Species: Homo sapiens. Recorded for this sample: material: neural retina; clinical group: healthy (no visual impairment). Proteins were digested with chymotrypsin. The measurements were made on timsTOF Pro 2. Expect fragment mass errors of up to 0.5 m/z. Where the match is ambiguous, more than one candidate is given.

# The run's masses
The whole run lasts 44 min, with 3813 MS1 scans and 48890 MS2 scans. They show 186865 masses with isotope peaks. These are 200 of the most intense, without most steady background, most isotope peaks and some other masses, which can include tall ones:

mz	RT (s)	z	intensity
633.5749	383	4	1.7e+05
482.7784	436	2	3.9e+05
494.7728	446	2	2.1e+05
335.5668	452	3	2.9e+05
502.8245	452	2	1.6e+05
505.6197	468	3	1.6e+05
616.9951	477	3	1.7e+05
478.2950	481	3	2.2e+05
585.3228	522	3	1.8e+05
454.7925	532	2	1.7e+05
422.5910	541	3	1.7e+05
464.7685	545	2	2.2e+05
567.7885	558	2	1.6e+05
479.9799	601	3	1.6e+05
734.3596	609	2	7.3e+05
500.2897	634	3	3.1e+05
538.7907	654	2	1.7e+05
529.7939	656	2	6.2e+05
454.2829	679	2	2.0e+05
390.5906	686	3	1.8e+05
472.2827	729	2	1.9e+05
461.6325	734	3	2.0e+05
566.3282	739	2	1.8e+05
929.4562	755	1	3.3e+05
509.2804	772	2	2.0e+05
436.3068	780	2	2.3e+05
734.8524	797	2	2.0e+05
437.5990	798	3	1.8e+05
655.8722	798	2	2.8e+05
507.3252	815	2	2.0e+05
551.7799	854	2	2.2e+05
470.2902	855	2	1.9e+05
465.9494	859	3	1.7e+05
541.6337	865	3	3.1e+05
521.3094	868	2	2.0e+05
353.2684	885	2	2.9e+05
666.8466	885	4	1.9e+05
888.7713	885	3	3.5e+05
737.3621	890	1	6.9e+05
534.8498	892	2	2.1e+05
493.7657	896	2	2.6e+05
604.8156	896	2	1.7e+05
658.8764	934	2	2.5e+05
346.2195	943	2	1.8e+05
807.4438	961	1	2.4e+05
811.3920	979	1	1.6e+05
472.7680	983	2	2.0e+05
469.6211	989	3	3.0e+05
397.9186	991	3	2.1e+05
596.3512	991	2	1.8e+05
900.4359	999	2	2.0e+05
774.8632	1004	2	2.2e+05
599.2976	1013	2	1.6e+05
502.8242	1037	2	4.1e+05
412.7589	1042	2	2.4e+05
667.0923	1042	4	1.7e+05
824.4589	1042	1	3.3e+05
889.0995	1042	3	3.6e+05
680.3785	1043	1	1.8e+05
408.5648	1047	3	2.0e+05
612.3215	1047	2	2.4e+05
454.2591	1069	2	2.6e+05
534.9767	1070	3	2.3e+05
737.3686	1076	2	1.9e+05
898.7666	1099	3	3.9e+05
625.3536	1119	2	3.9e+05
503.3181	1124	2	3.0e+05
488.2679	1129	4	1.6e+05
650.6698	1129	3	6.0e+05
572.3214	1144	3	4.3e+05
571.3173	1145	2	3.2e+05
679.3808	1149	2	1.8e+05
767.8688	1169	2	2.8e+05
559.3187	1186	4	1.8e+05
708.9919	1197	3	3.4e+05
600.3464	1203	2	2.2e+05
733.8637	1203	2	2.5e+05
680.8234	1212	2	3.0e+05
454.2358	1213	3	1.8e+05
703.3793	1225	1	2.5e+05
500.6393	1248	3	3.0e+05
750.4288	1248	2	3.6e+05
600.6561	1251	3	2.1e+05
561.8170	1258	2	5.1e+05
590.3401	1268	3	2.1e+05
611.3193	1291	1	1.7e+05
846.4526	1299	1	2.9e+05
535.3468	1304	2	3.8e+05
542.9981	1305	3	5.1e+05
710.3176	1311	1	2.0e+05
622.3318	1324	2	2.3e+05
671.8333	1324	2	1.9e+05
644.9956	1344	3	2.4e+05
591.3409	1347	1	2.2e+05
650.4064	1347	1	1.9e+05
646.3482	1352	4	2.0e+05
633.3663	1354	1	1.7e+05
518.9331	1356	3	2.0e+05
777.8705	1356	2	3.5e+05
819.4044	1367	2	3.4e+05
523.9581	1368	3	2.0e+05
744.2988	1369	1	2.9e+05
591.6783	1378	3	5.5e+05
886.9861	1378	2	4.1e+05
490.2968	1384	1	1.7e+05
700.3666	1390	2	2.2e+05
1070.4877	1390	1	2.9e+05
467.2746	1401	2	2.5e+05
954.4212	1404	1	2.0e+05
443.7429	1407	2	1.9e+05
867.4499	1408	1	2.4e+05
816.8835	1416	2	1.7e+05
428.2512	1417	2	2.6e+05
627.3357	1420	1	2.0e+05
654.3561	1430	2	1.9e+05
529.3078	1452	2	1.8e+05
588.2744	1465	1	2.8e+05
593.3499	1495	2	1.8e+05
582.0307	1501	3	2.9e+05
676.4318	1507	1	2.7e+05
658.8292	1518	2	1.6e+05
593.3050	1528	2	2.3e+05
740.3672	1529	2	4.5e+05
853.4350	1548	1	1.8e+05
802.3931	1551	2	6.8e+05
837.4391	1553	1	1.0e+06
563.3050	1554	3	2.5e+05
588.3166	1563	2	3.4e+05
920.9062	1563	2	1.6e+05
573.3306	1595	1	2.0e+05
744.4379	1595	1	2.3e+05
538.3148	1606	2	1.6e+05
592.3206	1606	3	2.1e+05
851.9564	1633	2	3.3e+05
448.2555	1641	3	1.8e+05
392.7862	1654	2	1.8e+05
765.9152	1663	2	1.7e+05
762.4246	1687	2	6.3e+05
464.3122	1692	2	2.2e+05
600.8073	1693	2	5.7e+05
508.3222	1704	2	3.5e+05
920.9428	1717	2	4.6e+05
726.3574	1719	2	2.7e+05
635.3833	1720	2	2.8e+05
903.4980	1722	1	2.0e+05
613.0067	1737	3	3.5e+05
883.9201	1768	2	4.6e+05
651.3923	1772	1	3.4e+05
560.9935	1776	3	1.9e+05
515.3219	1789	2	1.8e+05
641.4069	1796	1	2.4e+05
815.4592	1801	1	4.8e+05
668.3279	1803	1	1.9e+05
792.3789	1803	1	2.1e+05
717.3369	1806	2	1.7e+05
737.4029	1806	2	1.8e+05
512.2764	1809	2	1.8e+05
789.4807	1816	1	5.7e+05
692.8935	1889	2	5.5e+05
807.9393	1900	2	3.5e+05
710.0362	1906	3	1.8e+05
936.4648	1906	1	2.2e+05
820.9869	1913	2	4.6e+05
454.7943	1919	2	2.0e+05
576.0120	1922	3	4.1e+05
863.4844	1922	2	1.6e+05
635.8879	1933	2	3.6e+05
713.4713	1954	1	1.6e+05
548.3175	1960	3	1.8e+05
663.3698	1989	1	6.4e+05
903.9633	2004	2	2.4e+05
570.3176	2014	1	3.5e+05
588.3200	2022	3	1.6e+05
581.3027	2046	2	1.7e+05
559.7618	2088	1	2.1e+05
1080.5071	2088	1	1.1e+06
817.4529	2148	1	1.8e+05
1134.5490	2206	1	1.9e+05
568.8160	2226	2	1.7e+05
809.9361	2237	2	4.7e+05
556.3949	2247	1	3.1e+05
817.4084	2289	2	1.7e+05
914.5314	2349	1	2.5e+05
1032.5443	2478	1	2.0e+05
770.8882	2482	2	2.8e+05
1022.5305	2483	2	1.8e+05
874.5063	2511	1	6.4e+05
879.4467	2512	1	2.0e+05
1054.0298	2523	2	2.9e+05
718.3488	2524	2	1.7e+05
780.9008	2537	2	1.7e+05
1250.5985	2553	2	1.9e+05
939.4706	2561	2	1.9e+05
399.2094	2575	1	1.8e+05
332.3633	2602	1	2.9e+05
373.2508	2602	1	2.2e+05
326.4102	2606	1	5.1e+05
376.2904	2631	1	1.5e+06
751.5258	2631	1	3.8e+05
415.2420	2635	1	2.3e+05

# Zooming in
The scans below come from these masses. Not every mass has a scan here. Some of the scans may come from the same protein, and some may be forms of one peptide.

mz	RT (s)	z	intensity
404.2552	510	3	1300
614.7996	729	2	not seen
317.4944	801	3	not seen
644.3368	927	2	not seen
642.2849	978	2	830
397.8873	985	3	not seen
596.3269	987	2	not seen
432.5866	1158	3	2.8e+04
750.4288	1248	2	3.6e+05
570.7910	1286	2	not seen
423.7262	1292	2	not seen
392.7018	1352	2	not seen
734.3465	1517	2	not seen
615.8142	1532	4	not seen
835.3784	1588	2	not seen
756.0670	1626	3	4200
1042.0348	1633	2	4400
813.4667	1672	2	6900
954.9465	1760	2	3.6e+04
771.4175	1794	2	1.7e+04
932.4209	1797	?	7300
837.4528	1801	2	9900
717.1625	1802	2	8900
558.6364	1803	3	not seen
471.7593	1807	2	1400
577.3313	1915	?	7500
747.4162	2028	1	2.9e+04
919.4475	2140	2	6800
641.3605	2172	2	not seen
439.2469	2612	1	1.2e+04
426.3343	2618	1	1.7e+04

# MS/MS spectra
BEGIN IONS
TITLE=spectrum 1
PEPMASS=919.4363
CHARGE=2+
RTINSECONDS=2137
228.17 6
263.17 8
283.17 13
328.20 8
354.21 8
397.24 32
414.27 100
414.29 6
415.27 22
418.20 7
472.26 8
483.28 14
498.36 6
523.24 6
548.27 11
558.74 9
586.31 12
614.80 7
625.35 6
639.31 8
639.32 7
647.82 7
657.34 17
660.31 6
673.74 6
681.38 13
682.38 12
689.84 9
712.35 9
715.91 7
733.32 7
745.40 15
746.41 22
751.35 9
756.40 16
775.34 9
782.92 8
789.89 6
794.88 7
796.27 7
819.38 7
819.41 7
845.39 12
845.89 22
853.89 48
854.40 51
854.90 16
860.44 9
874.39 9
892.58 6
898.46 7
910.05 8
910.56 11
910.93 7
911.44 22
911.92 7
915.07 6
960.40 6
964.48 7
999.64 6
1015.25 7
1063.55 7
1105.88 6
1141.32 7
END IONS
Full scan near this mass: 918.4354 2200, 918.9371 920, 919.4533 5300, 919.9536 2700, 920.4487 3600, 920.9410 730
Ion assignments: 414.27 y4; 660.31 y6; 775.34 y7; 874.39 y8; 472.26 b5; 586.31 b6; 657.34 b7; 756.40 b8; 964.48 b10; 1063.55 b11; 853.89 b17 2+; 397.24 y4-NH3; 639.31 b7-H2O; 910.56 precursor-H2O 2+
Proposed peptide: ADALTNAVAHVDDMPNAL (firm)
Protein: Hemoglobin subunit alpha (HBA1, P69905) (or a close relative)

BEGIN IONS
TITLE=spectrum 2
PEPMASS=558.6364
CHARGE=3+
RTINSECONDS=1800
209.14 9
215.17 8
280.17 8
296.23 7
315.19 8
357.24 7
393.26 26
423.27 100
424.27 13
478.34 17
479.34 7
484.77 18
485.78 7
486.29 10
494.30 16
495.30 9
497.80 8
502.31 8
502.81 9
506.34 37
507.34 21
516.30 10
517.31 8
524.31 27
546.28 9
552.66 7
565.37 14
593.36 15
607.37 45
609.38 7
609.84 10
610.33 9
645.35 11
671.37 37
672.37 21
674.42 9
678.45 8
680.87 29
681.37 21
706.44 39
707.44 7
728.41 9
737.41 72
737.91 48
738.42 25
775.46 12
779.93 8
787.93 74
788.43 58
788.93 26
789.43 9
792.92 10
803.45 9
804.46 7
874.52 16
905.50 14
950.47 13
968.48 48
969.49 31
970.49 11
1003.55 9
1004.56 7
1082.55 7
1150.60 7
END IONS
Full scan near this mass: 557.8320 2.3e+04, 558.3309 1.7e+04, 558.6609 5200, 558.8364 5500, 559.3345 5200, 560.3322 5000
Ion assignments: 423.27 y4; 524.31 y5; 671.37 y6; 968.48 y9; 484.77 y9 2+; 609.84 y11 2+; 645.35 y12 2+; 680.87 y13 2+; 737.41 y14 2+; 787.93 y15 2+; 593.36 b6; 706.44 b7; 803.45 b8; 874.52 b9; 1003.55 b10; 502.31 b10 2+; 1150.60 b11; 506.34 y5-H2O; 950.47 y9-H2O; 728.41 y14-H2O 2+; 296.23 b3-H2O; 393.26 b8-H2O 2+; 357.24 a4; 565.37 a6; 678.45 a7; 552.66 precursor-H2O 3+; 424.27 y4 iso1; 672.37 y6 iso1; 707.44 b7 iso1; 969.49 y9 iso1; 1004.56 b10 iso1
Proposed peptide: VTLAAHLPAEFTPAVH (firm)
Protein: Hemoglobin subunit alpha (HBA1, P69905) (or a close relative)

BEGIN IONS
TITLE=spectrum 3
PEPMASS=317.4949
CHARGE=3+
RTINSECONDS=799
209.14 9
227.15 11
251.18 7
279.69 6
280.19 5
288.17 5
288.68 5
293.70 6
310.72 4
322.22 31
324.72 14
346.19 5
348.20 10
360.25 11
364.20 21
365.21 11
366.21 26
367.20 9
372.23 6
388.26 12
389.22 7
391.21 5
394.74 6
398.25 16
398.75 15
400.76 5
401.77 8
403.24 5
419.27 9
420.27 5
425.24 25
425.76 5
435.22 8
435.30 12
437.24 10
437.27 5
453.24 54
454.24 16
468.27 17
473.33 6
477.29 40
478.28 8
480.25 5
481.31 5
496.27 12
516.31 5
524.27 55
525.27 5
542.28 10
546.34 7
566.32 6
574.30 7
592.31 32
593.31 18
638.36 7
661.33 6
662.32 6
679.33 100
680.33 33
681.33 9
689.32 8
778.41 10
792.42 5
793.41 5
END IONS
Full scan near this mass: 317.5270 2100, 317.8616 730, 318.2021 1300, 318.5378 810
Ion assignments: 227.15 y2; 364.20 y3; 477.29 y4; 592.31 y5; 679.33 y6; 792.42 y7; 398.25 b8 2+; 209.14 y2-H2O; 346.19 y3-H2O; 574.30 y5-H2O; 661.33 y6-H2O; 478.28 y4 iso1; 680.33 y6 iso1
Proposed peptide: SALSDLHAH (firm)
Protein: Hemoglobin subunit alpha (HBA1, P69905) (or a close relative)

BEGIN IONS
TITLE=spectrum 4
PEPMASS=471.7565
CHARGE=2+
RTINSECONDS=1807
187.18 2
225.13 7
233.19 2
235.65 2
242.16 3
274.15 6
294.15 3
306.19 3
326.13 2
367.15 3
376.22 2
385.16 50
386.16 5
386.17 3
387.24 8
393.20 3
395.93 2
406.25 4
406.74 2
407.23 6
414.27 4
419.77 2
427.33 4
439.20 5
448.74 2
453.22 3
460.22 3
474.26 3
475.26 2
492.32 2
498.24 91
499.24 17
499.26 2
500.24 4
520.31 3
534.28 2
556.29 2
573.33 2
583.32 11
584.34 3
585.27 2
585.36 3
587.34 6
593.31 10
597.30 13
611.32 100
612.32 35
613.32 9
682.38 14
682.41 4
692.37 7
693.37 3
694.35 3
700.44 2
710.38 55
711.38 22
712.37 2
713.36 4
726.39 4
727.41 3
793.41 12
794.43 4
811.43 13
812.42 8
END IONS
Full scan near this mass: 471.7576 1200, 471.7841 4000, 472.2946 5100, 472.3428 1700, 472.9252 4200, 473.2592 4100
Ion assignments: 233.19 y2; 225.13 b2; 385.16 b3; 498.24 b4; 611.32 b5; 710.38 b6; 811.43 b7; 427.33 y4-H2O; 700.44 y6-H2O; 367.15 b3-H2O; 593.31 b5-H2O; 692.37 b6-H2O; 793.41 b7-H2O; 583.32 a5; 682.38 a6; 386.16 b3 iso1; 499.24 b4 iso1; 612.32 b5 iso1; 693.37 b6-H2O iso1; 711.38 b6 iso1; 794.43 b7-H2O iso1; 812.42 b7 iso1
Proposed peptide: SHC(cam)LLVTL (firm)
Protein: Hemoglobin subunit alpha (HBA1, P69905) (or a close relative)

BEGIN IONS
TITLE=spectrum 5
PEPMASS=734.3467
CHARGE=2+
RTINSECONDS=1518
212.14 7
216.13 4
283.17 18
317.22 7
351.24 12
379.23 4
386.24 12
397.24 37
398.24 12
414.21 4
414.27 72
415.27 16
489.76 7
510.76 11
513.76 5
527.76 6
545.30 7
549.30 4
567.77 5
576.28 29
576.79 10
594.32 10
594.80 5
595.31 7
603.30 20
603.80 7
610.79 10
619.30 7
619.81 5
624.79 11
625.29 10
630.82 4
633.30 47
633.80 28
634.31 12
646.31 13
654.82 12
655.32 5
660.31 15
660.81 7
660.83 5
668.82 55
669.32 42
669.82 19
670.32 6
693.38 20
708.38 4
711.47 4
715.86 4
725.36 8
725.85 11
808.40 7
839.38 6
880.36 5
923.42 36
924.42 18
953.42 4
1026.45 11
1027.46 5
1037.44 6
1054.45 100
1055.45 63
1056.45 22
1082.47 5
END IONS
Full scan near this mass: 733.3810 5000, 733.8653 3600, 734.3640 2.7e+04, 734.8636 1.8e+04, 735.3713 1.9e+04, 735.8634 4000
Against scan 1, the neutral mass is about 370.18 Da lighter. The peaks in common include that scan's y4 and y6. Shifted by that mass, divided by the ion's charge: scan 1's b6 to 216.13 (b2 here), b8 to 386.24 (b4 here), b10 to 594.32 (b6 here), b11 to 693.38 (b7 here), b17 2+ to 668.82 (b13 2+ here).
Ion assignments: 317.22 y3; 414.27 y4; 545.30 y5; 660.31 y6; 1082.47 y10; 216.13 b2; 386.24 b4; 594.32 b6; 693.38 b7; 808.40 b8; 923.42 b9; 1054.45 b10; 633.30 b12 2+; 668.82 b13 2+; 397.24 y4-NH3; 576.28 b6-H2O; 1037.44 b10-NH3; 1026.45 a10; 725.36 precursor-H2O 2+; 398.24 y4-NH3 iso1; 415.27 y4 iso1; 924.42 b9 iso1; 1055.45 b10 iso1
Proposed peptide: TNAVAHVDDMPNAL (firm)
Protein: Hemoglobin subunit alpha (HBA1, P69905) (or a close relative)

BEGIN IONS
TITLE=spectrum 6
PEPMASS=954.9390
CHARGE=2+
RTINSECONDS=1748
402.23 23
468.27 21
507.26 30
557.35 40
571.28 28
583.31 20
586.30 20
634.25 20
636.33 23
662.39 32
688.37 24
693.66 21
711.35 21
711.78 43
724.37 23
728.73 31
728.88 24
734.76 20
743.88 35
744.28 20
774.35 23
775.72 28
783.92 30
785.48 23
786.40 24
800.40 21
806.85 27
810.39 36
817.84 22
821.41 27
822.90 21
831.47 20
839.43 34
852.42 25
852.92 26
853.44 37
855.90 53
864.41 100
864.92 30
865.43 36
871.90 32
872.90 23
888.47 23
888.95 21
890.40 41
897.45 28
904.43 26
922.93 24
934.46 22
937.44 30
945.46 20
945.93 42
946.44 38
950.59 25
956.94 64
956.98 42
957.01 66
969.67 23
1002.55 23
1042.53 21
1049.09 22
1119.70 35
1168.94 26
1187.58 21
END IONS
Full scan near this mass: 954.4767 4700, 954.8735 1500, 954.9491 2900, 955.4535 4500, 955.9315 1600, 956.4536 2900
Ion assignments: 571.28 y4; 934.46 y7; 557.35 b5; 888.47 b8; 864.41 b15 2+; 945.93 precursor-H2O 2+
Proposed peptide: VKESLTETSFESM(ox)IEY (good)
Protein: Reticulon-4 (RTN4, Q9NQC3)

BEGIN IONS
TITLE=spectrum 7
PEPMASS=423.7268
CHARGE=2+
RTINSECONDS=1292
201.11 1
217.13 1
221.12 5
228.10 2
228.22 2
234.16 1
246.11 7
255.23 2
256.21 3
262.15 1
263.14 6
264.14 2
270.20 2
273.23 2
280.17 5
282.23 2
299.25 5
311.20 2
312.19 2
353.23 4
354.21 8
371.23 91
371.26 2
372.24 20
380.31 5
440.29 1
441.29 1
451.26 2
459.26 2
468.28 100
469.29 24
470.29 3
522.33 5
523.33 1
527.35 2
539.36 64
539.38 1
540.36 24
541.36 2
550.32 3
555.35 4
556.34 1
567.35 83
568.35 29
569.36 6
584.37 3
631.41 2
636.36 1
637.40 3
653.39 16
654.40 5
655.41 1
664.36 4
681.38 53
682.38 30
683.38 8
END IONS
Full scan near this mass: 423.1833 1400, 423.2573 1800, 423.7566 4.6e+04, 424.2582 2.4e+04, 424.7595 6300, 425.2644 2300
Ion assignments: 280.17 y2; 256.21 b2; 371.23 b3; 468.28 b4; 567.35 b5; 681.38 b6; 263.14 y2-NH3; 353.23 b3-H2O; 354.21 b3-NH3; 550.32 b5-NH3; 664.36 b6-NH3; 653.39 a6; 469.29 b4 iso1; 568.35 b5 iso1; 682.38 b6 iso1
Proposed peptide: RVDPVNF (firm)
Protein: Hemoglobin subunit alpha (HBA1, P69905) (or a close relative)

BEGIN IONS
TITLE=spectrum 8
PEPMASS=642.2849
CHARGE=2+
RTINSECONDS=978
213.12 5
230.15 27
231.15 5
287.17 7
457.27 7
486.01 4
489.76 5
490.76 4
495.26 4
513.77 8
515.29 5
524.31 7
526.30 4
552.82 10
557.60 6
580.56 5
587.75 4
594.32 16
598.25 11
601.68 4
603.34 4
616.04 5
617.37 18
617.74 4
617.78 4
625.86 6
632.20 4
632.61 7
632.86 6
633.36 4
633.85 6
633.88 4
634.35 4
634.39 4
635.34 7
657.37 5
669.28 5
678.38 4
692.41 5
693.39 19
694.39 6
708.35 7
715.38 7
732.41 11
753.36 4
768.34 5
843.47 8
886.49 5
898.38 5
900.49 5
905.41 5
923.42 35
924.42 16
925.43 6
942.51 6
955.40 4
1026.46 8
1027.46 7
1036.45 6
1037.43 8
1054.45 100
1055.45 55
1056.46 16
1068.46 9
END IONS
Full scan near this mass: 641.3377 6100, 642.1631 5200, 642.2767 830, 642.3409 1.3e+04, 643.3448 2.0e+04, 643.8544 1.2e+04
Against scan 5, this peptide measures about 184.12 Da lighter. Recurring here: scan 5's b6, b7, b9 and b10. Shifted by that mass: scan 5's y4 to 230.15 (y2 here), y10 to 898.38 (y8 here).
Ion assignments: 230.15 y2; 898.38 y8; 1068.46 y10; 287.17 b3; 457.27 b5; 594.32 b6; 693.39 b7; 923.42 b9; 1054.45 b10; 213.12 y2-NH3; 905.41 b9-H2O; 1036.45 b10-H2O; 1037.43 b10-NH3; 1026.46 a10; 694.39 b7 iso1; 924.42 b9 iso1; 1055.45 b10 iso1
Proposed peptide: TNAVAHVDDMPN (firm)
Protein: Hemoglobin subunit alpha (HBA1, P69905) (or a close relative)

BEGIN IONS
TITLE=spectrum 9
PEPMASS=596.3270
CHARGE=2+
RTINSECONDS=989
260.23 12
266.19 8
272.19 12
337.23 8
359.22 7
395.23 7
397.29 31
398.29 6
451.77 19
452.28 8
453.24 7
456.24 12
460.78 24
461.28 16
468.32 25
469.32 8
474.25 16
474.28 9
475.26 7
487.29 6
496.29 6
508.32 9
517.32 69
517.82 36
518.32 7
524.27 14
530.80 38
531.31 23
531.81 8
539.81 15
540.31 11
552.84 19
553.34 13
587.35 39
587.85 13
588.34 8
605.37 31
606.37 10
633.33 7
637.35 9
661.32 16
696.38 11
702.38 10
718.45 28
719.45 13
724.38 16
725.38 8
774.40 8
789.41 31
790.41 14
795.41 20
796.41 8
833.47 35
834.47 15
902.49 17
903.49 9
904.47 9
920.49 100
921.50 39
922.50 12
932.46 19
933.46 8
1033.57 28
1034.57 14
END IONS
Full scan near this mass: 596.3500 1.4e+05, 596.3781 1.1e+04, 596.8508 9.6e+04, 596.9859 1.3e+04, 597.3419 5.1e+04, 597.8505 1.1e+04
Against scan 3, this peptide measures about 241.18 Da heavier. Moved by the same mass: scan 3's y2 to 468.32 (y4 here), y3 to 605.37 (y5 here), y4 to 718.45 (y6 here), y5 to 833.47 (y7 here), y6 to 920.49 (y8 here).
Ion assignments: 260.23 y2; 397.29 y3; 468.32 y4; 605.37 y5; 718.45 y6; 833.47 y7; 920.49 y8; 460.78 y8 2+; 1033.57 y9; 517.32 y9 2+; 552.84 y10 2+; 272.19 b3; 359.22 b4; 474.25 b5; 724.38 b7; 795.41 b8; 932.46 b9; 530.80 b10 2+; 902.49 y8-H2O; 456.24 b5-H2O; 696.38 a7; 904.47 a9; 398.29 y3 iso1; 469.32 y4 iso1; 606.37 y5 iso1; 719.45 y6 iso1; 725.38 b7 iso1; 796.41 b8 iso1; 834.47 y7 iso1; 921.50 y8 iso1; 933.46 b9 iso1; 1034.57 y9 iso1
Proposed peptide: SALSDLHAHKL (firm)
Protein: Hemoglobin subunit alpha (HBA1, P69905) (or a close relative)

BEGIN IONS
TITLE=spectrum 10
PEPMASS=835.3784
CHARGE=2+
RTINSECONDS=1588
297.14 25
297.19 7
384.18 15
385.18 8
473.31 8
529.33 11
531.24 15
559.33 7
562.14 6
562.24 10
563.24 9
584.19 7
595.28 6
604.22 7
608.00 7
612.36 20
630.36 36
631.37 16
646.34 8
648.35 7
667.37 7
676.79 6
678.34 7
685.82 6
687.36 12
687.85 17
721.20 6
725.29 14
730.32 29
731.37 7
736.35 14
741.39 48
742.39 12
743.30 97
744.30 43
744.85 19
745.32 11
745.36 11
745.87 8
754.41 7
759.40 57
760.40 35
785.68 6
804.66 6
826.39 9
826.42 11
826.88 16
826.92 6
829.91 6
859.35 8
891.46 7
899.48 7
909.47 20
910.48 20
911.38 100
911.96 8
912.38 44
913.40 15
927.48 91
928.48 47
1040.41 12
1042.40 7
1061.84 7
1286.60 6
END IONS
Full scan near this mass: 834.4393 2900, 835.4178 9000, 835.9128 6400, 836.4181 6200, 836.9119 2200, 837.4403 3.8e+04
Ion assignments: 297.14 y2; 384.18 y3; 531.24 y4; 646.34 y5; 743.30 y6; 911.38 y8; 1040.41 y9; 559.33 b5; 630.36 b6; 759.40 b7; 927.48 b9; 1286.60 b12; 687.36 b13 2+; 744.85 b14 2+; 725.29 y6-H2O; 612.36 b6-H2O; 741.39 b7-H2O; 909.47 b9-H2O; 899.48 a9; 826.42 precursor-H2O 2+; 631.37 b6 iso1; 744.30 y6 iso1; 760.40 b7 iso1; 928.48 b9 iso1
Proposed peptide: ETKLSAEPAPDFSDY (firm)
Protein: Reticulon-4 (RTN4, Q9NQC3)

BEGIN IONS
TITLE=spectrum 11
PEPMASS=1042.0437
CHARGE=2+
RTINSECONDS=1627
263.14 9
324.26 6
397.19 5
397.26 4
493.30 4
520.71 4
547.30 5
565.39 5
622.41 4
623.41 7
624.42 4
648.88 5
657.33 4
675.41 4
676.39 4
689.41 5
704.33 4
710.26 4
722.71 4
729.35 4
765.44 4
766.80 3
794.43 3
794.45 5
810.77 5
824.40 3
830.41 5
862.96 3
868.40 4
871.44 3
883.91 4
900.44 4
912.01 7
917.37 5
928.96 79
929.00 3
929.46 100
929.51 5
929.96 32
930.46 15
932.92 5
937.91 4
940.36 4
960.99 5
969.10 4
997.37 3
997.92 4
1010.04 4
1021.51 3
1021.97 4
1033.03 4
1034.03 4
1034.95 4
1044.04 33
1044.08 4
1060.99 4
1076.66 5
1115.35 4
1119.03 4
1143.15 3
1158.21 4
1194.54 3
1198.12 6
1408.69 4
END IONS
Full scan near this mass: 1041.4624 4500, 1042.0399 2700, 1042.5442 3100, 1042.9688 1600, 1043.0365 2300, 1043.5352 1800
Ion assignments: 263.14 y2; 675.41 y5; 1194.54 y10; 928.96 y17 2+; 324.26 b3; 565.39 b5; 622.41 b6; 1408.69 b14; 657.33 y5-H2O
Proposed peptide: IIPLQGPGLTTTESRQQPM(ox) (speculative); else IIPLQGPGLTTTESRQQP(ox)M (speculative)
The peaks do not settle the modification site.
Protein: Lysosomal alpha-glucosidase (GAA, P10253), if the peptide is right

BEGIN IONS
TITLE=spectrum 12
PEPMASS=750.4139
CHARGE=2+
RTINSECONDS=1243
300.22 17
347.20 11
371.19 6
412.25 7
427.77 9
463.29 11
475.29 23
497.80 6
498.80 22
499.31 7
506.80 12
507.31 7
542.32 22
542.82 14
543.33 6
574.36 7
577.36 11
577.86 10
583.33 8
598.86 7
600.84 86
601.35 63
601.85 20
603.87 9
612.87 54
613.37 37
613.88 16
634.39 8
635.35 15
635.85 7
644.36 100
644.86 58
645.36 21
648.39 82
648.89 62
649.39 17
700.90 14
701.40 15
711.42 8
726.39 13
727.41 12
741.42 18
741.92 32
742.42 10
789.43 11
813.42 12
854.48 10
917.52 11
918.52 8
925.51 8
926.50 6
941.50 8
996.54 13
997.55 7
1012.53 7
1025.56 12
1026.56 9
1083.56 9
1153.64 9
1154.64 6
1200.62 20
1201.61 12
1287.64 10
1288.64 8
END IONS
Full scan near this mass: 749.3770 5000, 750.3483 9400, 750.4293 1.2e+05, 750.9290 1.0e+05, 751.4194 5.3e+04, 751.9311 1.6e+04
Ion assignments: 347.20 y3; 475.29 y4; 574.36 y5; 789.43 y7; 917.52 y8; 1200.62 y11; 600.84 y11 2+; 1287.64 y12; 644.36 y12 2+; 700.90 y13 2+; 300.22 b3; 583.33 b6; 711.42 b7; 1025.56 b10; 1153.64 b11; 612.87 b12 2+; 648.39 b13 2+; 741.42 precursor-H2O 2+; 918.52 y8 iso1; 1026.56 b10 iso1; 1154.64 b11 iso1; 1201.61 y11 iso1; 1288.64 y12 iso1
Proposed peptide: VLSPADKTNVKAAW (firm)
Protein: Hemoglobin subunit alpha (HBA1, P69905) (or a close relative)

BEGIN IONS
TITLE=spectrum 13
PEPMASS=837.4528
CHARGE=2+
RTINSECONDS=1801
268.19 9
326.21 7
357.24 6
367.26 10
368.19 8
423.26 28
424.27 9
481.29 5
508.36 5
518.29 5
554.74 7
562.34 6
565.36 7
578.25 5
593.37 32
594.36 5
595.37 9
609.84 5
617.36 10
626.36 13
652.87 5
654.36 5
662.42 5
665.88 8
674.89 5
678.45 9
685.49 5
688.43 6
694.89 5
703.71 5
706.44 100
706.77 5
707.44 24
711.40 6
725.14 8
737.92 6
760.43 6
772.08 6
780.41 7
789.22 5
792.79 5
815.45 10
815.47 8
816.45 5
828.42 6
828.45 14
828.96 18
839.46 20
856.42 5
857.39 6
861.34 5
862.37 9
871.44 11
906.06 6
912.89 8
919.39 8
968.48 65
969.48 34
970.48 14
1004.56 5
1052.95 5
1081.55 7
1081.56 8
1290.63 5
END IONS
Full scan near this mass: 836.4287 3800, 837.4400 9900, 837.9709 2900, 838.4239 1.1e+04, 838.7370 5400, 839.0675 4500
The same neutral mass as scan 2, at another charge and at about the same time. Shared peaks include scan 2's b6, b7, y4, y9 and y11 2+.
Ion assignments: 326.21 y3; 423.26 y4; 871.44 y8; 968.48 y9; 1081.56 y10; 609.84 y11 2+; 593.37 b6; 706.44 b7; 626.36 b12 2+; 654.36 y6-NH3; 367.26 b4-H2O; 688.43 b7-H2O; 856.42 b9-H2O; 357.24 a4; 565.36 a6; 678.45 a7; 828.45 precursor-H2O 2+; 424.27 y4 iso1; 594.36 b6 iso1; 969.48 y9 iso1
Proposed peptide: VTLAAHLPAEFTPAVH (good)
Protein: Hemoglobin subunit alpha (HBA1, P69905) (or a close relative)

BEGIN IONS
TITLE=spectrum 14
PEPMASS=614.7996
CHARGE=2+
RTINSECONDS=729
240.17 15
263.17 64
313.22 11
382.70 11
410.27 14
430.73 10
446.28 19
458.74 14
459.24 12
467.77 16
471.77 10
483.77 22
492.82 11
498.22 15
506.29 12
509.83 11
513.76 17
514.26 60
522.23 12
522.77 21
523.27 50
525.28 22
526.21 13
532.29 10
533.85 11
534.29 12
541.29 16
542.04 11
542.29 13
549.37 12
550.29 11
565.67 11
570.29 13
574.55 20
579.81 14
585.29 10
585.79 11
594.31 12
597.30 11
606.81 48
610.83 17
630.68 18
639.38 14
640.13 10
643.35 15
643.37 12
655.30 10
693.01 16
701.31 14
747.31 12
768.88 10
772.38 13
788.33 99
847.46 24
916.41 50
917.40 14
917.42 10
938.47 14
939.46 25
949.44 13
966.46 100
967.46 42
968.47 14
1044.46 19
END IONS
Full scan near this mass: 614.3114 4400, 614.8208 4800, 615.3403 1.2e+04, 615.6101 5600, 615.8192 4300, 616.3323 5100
Ion assignments: 263.17 y2; 701.31 y6; 788.33 y7; 916.41 y8; 458.74 y8 2+; 1044.46 y9; 522.77 y9 2+; 313.22 b3; 643.35 b6; 772.38 b7; 966.46 b9; 949.44 b9-NH3; 917.40 y8 iso1; 967.46 b9 iso1
Proposed peptide: AIQKSDEGHPF (firm)
Protein: Reticulon-4 (RTN4, Q9NQC3)

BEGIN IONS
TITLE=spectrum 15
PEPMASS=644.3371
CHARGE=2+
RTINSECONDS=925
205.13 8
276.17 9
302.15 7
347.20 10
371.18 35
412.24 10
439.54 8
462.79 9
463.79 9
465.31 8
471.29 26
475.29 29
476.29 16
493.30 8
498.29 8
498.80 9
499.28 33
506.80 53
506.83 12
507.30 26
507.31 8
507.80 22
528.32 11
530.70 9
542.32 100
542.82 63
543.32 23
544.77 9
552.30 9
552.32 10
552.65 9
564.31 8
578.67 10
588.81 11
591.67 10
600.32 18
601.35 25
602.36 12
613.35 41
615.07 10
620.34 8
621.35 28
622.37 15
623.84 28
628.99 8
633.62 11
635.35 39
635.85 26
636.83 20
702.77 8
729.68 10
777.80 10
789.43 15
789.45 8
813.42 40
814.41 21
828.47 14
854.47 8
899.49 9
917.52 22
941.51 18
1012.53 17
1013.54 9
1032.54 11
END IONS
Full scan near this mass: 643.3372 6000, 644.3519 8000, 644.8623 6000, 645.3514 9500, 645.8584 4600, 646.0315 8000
Compared with scan 12, the neutral mass is about 212.15 Da lighter. Shared peaks include that scan's y3, y4, y7 and y8. Moved by the same mass, divided by the ion's charge: that scan's b6 to 371.18 (b4 here), b7 to 499.28 (b5 here), b10 to 813.42 (b8 here), b11 to 941.51 (b9 here), b12 2+ to 506.80 (b10 2+ here).
Ion assignments: 205.13 y1; 276.17 y2; 347.20 y3; 475.29 y4; 789.43 y7; 917.52 y8; 1032.54 y9; 552.32 y10 2+; 371.18 b4; 499.28 b5; 600.32 b6; 813.42 b8; 941.51 b9; 1012.53 b10; 506.80 b10 2+; 542.32 b11 2+; 899.49 y8-H2O; 471.29 a5; 635.35 precursor-H2O 2+; 814.41 b8 iso1; 1013.54 b10 iso1
Proposed peptide: SPADKTNVKAAW (firm)
Protein: Hemoglobin subunit alpha (HBA1, P69905) (or a close relative)

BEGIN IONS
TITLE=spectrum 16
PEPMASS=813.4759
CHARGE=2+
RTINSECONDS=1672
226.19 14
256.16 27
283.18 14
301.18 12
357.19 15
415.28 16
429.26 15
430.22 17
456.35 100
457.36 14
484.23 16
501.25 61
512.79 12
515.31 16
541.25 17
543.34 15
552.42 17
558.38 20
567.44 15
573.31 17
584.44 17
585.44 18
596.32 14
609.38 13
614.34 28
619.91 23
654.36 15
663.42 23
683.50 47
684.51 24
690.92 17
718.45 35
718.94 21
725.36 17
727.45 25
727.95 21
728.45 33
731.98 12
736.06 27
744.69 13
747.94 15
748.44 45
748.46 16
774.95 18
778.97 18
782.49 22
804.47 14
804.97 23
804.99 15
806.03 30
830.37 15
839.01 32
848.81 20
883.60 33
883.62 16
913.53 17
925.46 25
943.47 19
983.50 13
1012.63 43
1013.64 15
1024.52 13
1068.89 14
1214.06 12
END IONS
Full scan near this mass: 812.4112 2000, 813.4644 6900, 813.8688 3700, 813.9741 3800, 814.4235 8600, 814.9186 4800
Ion assignments: 456.35 y4; 584.44 y5; 683.50 y6; 883.60 y8; 1012.63 y9; 663.42 y12 2+; 727.45 y13 2+; 301.18 b3; 501.25 b5; 614.34 b6; 830.37 b8; 943.47 b9; 567.44 y5-NH3; 718.45 y13-H2O 2+; 283.18 b3-H2O; 484.23 b5-NH3; 596.32 b6-H2O; 725.36 b7-H2O; 925.46 b9-H2O; 1024.52 b10-H2O; 804.47 precursor-H2O 2+; 457.36 y4 iso1; 684.51 y6 iso1; 1013.64 y9 iso1
Proposed peptide: ATQAEIESIVKPKVL (firm)
Protein: Reticulon-4 (RTN4, Q9NQC3)

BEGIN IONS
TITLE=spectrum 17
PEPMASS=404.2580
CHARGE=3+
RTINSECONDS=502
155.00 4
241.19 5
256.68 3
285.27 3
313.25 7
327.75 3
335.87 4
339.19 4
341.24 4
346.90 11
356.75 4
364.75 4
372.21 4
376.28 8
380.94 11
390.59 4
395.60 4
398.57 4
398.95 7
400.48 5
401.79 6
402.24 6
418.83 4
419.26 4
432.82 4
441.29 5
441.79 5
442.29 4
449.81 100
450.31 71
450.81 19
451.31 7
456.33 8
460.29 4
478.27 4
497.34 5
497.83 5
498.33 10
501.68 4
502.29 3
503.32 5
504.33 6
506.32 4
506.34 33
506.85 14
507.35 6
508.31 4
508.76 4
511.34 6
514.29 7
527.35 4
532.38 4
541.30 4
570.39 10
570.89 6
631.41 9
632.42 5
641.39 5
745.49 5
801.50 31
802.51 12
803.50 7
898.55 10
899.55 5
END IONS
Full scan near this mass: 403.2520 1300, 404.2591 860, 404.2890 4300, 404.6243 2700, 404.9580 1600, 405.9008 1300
Ion assignments: 503.32 y4; 631.41 y5; 801.50 y7; 898.55 y8; 449.81 y8 2+; 506.34 y9 2+; 570.39 y10 2+; 380.94 y10 3+; 313.25 b3; 432.82 b8 2+; 532.38 b10 2+; 285.27 a3; 802.51 y7 iso1; 899.55 y8 iso1
Proposed peptide: AKIPGLKRKAE (firm)
Protein: Reticulon-4 (RTN4, Q9NQC3)

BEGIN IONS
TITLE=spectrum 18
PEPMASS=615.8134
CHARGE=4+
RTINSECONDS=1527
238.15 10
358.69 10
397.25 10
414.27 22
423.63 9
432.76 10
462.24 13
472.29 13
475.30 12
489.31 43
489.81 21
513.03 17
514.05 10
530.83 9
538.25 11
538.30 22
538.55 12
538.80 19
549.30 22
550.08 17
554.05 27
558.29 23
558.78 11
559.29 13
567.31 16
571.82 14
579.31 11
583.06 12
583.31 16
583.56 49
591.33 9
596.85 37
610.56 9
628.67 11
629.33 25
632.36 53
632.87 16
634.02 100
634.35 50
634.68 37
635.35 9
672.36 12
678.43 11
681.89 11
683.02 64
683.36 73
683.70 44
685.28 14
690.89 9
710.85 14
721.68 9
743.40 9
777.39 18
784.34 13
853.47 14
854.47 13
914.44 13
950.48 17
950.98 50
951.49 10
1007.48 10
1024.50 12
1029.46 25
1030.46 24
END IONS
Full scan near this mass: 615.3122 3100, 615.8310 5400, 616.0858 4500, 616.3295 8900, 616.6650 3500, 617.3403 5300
Ion assignments: 414.27 y4; 634.68 y12 2+; 678.43 b7; 432.76 b9 2+; 489.31 b10 2+; 596.85 b12 2+; 632.36 b13 2+; 681.89 b14 2+; 950.98 b19 2+; 397.25 b8 2+ or y4-NH3; 683.02 b20 3+ or y13-H2O 2+
Proposed peptide: GHGKKVADALTNAVAHVDDM(ox)PNAL (good)
Protein: Hemoglobin subunit alpha (HBA1, P69905) (or a close relative)

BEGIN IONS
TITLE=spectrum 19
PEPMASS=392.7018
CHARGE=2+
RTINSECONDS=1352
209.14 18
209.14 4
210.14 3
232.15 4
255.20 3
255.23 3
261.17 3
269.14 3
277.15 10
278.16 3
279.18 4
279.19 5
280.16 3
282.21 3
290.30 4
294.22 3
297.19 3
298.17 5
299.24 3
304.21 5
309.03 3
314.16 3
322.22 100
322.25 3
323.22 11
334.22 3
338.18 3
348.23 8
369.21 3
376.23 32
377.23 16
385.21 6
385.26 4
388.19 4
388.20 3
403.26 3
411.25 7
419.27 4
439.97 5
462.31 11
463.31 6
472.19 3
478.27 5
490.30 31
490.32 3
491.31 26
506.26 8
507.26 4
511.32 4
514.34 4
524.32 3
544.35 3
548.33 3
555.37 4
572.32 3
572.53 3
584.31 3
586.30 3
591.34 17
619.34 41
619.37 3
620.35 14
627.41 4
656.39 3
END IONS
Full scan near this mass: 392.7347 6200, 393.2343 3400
Ion assignments: 209.14 b2; 322.22 b3; 419.27 b4; 490.30 b5; 619.34 b6; 277.15 y2-H2O; 304.21 b3-H2O; 294.22 a3; 462.31 a5; 591.34 a6; 348.23 y3-H2O or y6-H2O 2+
Proposed peptide: AHLPAEF (firm)
Protein: Hemoglobin subunit alpha (HBA1, P69905) (or a close relative)

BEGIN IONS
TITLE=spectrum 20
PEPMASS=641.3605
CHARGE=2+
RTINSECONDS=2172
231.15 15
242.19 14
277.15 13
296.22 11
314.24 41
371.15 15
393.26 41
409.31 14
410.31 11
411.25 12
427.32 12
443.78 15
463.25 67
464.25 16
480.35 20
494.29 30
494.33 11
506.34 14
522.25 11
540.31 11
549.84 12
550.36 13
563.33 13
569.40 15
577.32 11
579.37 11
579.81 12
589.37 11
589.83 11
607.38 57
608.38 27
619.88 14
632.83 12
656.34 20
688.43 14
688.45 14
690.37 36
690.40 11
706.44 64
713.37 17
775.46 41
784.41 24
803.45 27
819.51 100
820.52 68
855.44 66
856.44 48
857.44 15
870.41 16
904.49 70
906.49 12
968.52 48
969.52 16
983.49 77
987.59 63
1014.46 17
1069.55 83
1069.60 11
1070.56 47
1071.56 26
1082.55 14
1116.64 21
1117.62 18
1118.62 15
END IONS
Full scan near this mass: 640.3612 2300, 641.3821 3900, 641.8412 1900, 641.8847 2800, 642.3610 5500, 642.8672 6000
Against scan 19, the neutral mass is about 497.32 Da heavier. Shifted by that mass: scan 19's b2 to 706.44 (b7 here), b3 to 819.51 (b8 here), b5 to 987.59 (b10 here), b6 to 1116.64 (b11 here).
Ion assignments: 463.25 y4; 713.37 y6; 784.41 y7; 855.44 y8; 968.52 y9; 1069.55 y10; 314.24 b3; 427.32 b4; 569.40 b6; 706.44 b7; 819.51 b8; 987.59 b10; 494.29 b10 2+; 1116.64 b11; 277.15 y2-H2O; 296.22 b3-H2O; 409.31 b4-H2O; 480.35 b5-H2O; 688.43 b7-H2O; 464.25 y4 iso1; 820.52 b8 iso1; 969.52 y9 iso1; 1117.62 b11 iso1
Proposed peptide: LVTLAAHLPAEF (firm)
Protein: Hemoglobin subunit alpha (HBA1, P69905) (or a close relative)

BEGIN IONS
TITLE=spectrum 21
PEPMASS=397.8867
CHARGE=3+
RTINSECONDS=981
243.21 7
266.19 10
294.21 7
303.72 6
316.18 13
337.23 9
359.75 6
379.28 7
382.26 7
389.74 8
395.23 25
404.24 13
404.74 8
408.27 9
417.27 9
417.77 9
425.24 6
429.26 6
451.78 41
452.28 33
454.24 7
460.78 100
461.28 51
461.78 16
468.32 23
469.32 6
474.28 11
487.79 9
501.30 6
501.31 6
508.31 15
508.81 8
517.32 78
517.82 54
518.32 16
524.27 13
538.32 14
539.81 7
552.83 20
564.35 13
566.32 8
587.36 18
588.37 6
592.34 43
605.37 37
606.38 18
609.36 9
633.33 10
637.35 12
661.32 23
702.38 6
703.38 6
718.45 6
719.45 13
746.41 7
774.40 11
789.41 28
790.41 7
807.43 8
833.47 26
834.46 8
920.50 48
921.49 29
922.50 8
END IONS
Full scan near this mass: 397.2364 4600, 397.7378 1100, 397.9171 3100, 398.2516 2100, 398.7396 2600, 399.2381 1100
The same neutral mass as scan 9, in a different charge state and at about the same time. Shared peaks include that scan's y4, y5, y6, y7, y8, y8 2+, y9 2+ and y10 2+.
Ion assignments: 468.32 y4; 605.37 y5; 718.45 y6; 359.75 y6 2+; 833.47 y7; 417.27 y7 2+; 920.50 y8; 460.78 y8 2+; 517.32 y9 2+; 552.83 y10 2+; 474.28 b5; 587.36 b6; 243.21 y2-NH3; 379.28 y3-H2O; 408.27 y7-H2O 2+; 451.78 y8-H2O 2+; 508.31 y9-H2O 2+; 469.32 y4 iso1; 606.38 y5 iso1; 834.46 y7 iso1; 921.49 y8 iso1
Proposed peptide: SALSDLHAHKL (firm)
Protein: Hemoglobin subunit alpha (HBA1, P69905) (or a close relative)

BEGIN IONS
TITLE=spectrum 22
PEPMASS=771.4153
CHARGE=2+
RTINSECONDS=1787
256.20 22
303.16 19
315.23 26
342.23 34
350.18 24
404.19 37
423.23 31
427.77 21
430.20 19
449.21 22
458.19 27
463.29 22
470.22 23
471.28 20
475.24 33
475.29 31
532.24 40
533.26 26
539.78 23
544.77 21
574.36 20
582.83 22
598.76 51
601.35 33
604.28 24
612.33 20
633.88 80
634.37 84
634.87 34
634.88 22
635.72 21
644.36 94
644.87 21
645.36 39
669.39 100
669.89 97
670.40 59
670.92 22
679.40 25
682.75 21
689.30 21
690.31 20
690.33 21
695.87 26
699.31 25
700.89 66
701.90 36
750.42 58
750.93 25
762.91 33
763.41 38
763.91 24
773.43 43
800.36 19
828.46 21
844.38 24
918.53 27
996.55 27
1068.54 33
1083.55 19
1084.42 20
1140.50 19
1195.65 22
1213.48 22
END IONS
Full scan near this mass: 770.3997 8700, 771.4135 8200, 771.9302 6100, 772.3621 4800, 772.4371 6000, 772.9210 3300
Against scan 12, the neutral mass is about 42.00 Da heavier. Recurring here: that scan's y4, y5, y12 2+ and y13 2+. Moved by the same mass, divided by the ion's charge: scan 12's b3 to 342.23, b11 to 1195.65, b12 2+ to 633.88, b13 2+ to 669.39.
Ion assignments: 475.24 y4; 574.36 y5; 644.36 y12 2+; 700.89 y13 2+; 342.23 b3; 1195.65 b11; 633.88 b12 2+; 669.39 b13 2+; 458.19 y4-NH3
Proposed peptide: (ac)-VLSPADKTNVKAAW (firm)
Protein: Hemoglobin subunit alpha (HBA1, P69905) (or a close relative)

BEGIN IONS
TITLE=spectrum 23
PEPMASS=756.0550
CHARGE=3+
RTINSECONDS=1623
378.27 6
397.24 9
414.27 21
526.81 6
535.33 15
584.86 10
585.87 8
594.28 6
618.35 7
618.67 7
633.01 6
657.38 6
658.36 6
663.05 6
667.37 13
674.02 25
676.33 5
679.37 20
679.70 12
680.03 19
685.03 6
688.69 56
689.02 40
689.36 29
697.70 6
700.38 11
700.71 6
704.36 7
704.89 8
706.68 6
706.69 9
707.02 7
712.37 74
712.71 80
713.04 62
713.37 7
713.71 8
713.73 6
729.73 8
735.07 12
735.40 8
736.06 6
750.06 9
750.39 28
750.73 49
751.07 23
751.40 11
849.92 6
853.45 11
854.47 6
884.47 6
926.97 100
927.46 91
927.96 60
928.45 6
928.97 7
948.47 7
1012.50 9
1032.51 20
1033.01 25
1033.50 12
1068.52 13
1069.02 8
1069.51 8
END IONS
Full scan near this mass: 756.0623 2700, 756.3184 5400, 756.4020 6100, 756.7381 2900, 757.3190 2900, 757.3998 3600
Against scan 18, this peptide measures about 194.08 Da lighter. The peaks in common include scan 18's y4. Shifted by that mass, divided by the ion's charge: that scan's b13 2+ to 535.33 (b11 2+ here), b14 2+ to 584.86 (b12 2+ here), b19 2+ to 853.45 (b17 2+ here).
Ion assignments: 414.27 y4; 676.33 y6; 884.47 b9; 535.33 b11 2+; 584.86 b12 2+; 853.45 b17 2+; 926.97 b18 2+; 1068.52 b21 2+; 712.71 b21 3+; 397.24 y4-NH3; 658.36 y6-H2O; 680.03 b14-H2O 2+; 688.69 b14 2+ or b20 3+; 750.39 precursor-H2O 3+
Proposed peptide: GKKVADALTNAVAHVDDM(ox)PNAL (good)
Protein: Hemoglobin subunit alpha (HBA1, P69905) (or a close relative)

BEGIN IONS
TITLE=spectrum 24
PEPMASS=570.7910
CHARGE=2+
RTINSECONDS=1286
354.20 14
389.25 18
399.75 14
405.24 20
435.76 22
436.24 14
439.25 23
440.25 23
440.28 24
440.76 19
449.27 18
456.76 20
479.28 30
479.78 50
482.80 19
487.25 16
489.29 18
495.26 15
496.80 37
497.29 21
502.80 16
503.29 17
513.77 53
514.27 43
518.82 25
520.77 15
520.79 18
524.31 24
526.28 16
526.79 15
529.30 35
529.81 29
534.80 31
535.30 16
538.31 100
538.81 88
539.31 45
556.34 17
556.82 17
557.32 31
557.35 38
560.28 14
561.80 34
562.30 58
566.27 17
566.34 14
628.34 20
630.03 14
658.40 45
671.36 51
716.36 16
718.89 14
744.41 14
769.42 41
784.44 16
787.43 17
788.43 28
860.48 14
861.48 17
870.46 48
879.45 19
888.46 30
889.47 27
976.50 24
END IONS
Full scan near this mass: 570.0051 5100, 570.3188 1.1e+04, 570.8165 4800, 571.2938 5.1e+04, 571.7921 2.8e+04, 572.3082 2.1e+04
Ion assignments: 354.20 y3; 784.44 y7; 557.35 b5; 658.40 b6; 787.43 b7; 888.46 b8; 769.42 b7-H2O; 870.46 b8-H2O; 561.80 precursor-H2O 2+
Proposed peptide: VKESLTETSF (firm)
Protein: Reticulon-4 (RTN4, Q9NQC3)

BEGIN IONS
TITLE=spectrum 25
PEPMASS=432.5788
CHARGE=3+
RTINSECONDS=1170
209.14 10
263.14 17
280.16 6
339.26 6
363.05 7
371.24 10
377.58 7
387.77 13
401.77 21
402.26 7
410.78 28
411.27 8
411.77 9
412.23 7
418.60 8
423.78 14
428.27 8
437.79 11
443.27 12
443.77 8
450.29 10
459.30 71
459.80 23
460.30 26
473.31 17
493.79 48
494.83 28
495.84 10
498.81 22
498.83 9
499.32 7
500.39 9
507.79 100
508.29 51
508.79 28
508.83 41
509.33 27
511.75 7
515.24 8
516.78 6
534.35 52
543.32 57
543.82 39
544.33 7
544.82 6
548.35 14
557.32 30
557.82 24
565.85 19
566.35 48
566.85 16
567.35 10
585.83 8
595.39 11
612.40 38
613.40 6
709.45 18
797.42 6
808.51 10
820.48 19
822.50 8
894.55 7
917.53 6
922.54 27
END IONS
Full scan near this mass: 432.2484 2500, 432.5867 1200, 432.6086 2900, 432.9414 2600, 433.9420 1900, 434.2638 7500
Compared with scan 7, this peptide measures about 449.28 Da heavier. The peaks in common include scan 7's y2. Moved by the same mass: scan 7's b3 to 820.48 (b7 here), b4 to 917.53 (b8 here).
Ion assignments: 280.16 y2; 423.78 y7 2+; 209.14 b2; 450.29 b4; 820.48 b7; 410.78 b7 2+; 917.53 b8; 459.30 b8 2+; 565.85 b10 2+; 263.14 y2-NH3; 401.77 b7-H2O 2+
Proposed peptide: AHKLRVDPVNF (firm)
Protein: Hemoglobin subunit alpha (HBA1, P69905) (or a close relative)

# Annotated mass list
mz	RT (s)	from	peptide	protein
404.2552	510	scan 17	AKIPGLKRKAE	RTN4
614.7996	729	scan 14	AIQKSDEGHPF	RTN4
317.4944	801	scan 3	SALSDLHAH	HBA1 (or a close relative)
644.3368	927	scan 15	SPADKTNVKAAW	HBA1 (or a close relative)
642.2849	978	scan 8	TNAVAHVDDMPN	HBA1 (or a close relative)
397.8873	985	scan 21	SALSDLHAHKL	HBA1 (or a close relative)
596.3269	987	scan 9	SALSDLHAHKL	HBA1 (or a close relative)
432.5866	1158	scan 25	AHKLRVDPVNF	HBA1 (or a close relative)
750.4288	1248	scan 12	VLSPADKTNVKAAW	HBA1 (or a close relative)
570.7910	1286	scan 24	VKESLTETSF	RTN4
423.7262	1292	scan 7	RVDPVNF	HBA1 (or a close relative)
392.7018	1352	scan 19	AHLPAEF	HBA1 (or a close relative)
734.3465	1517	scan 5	TNAVAHVDDMPNAL	HBA1 (or a close relative)
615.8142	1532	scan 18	GHGKKVADALTNAVAHVDDM(ox)PNAL	HBA1 (or a close relative)
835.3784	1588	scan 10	ETKLSAEPAPDFSDY	RTN4
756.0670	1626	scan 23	GKKVADALTNAVAHVDDM(ox)PNAL	HBA1 (or a close relative)
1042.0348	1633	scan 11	IIPLQGPGLTTTESRQQPM(ox) (only a guess)	GAA, if the peptide is right
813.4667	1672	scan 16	ATQAEIESIVKPKVL	RTN4
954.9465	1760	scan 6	VKESLTETSFESM(ox)IEY	RTN4
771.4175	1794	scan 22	(ac)-VLSPADKTNVKAAW	HBA1 (or a close relative)
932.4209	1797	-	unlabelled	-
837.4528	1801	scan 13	VTLAAHLPAEFTPAVH	HBA1 (or a close relative)
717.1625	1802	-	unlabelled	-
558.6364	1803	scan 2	VTLAAHLPAEFTPAVH	HBA1 (or a close relative)
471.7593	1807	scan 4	SHC(cam)LLVTL	HBA1 (or a close relative)
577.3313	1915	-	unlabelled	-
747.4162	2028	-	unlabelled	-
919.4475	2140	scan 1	ADALTNAVAHVDDMPNAL	HBA1 (or a close relative)
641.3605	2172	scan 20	LVTLAAHLPAEF	HBA1 (or a close relative)
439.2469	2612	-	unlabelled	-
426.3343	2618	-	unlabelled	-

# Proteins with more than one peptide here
- Scans 1, 2, 3, 4, 5, 7, 8, 9, 12, 13, 15, 18, 19, 20, 21, 22, 23 and 25: 15 peptides of Hemoglobin subunit alpha (HBA1, P69905). These scans cover residues 2-15, 58-99 and 103-123 of its 142 residues. 2 of the peptides could also come from a close relative.
- Scans 6, 10, 14, 16, 17 and 24: 6 peptides of Reticulon-4 (RTN4, Q9NQC3). These scans cover residues 704-718, 767-782, 959-973, 1063-1073 and 1182-1192 of its 1192 residues.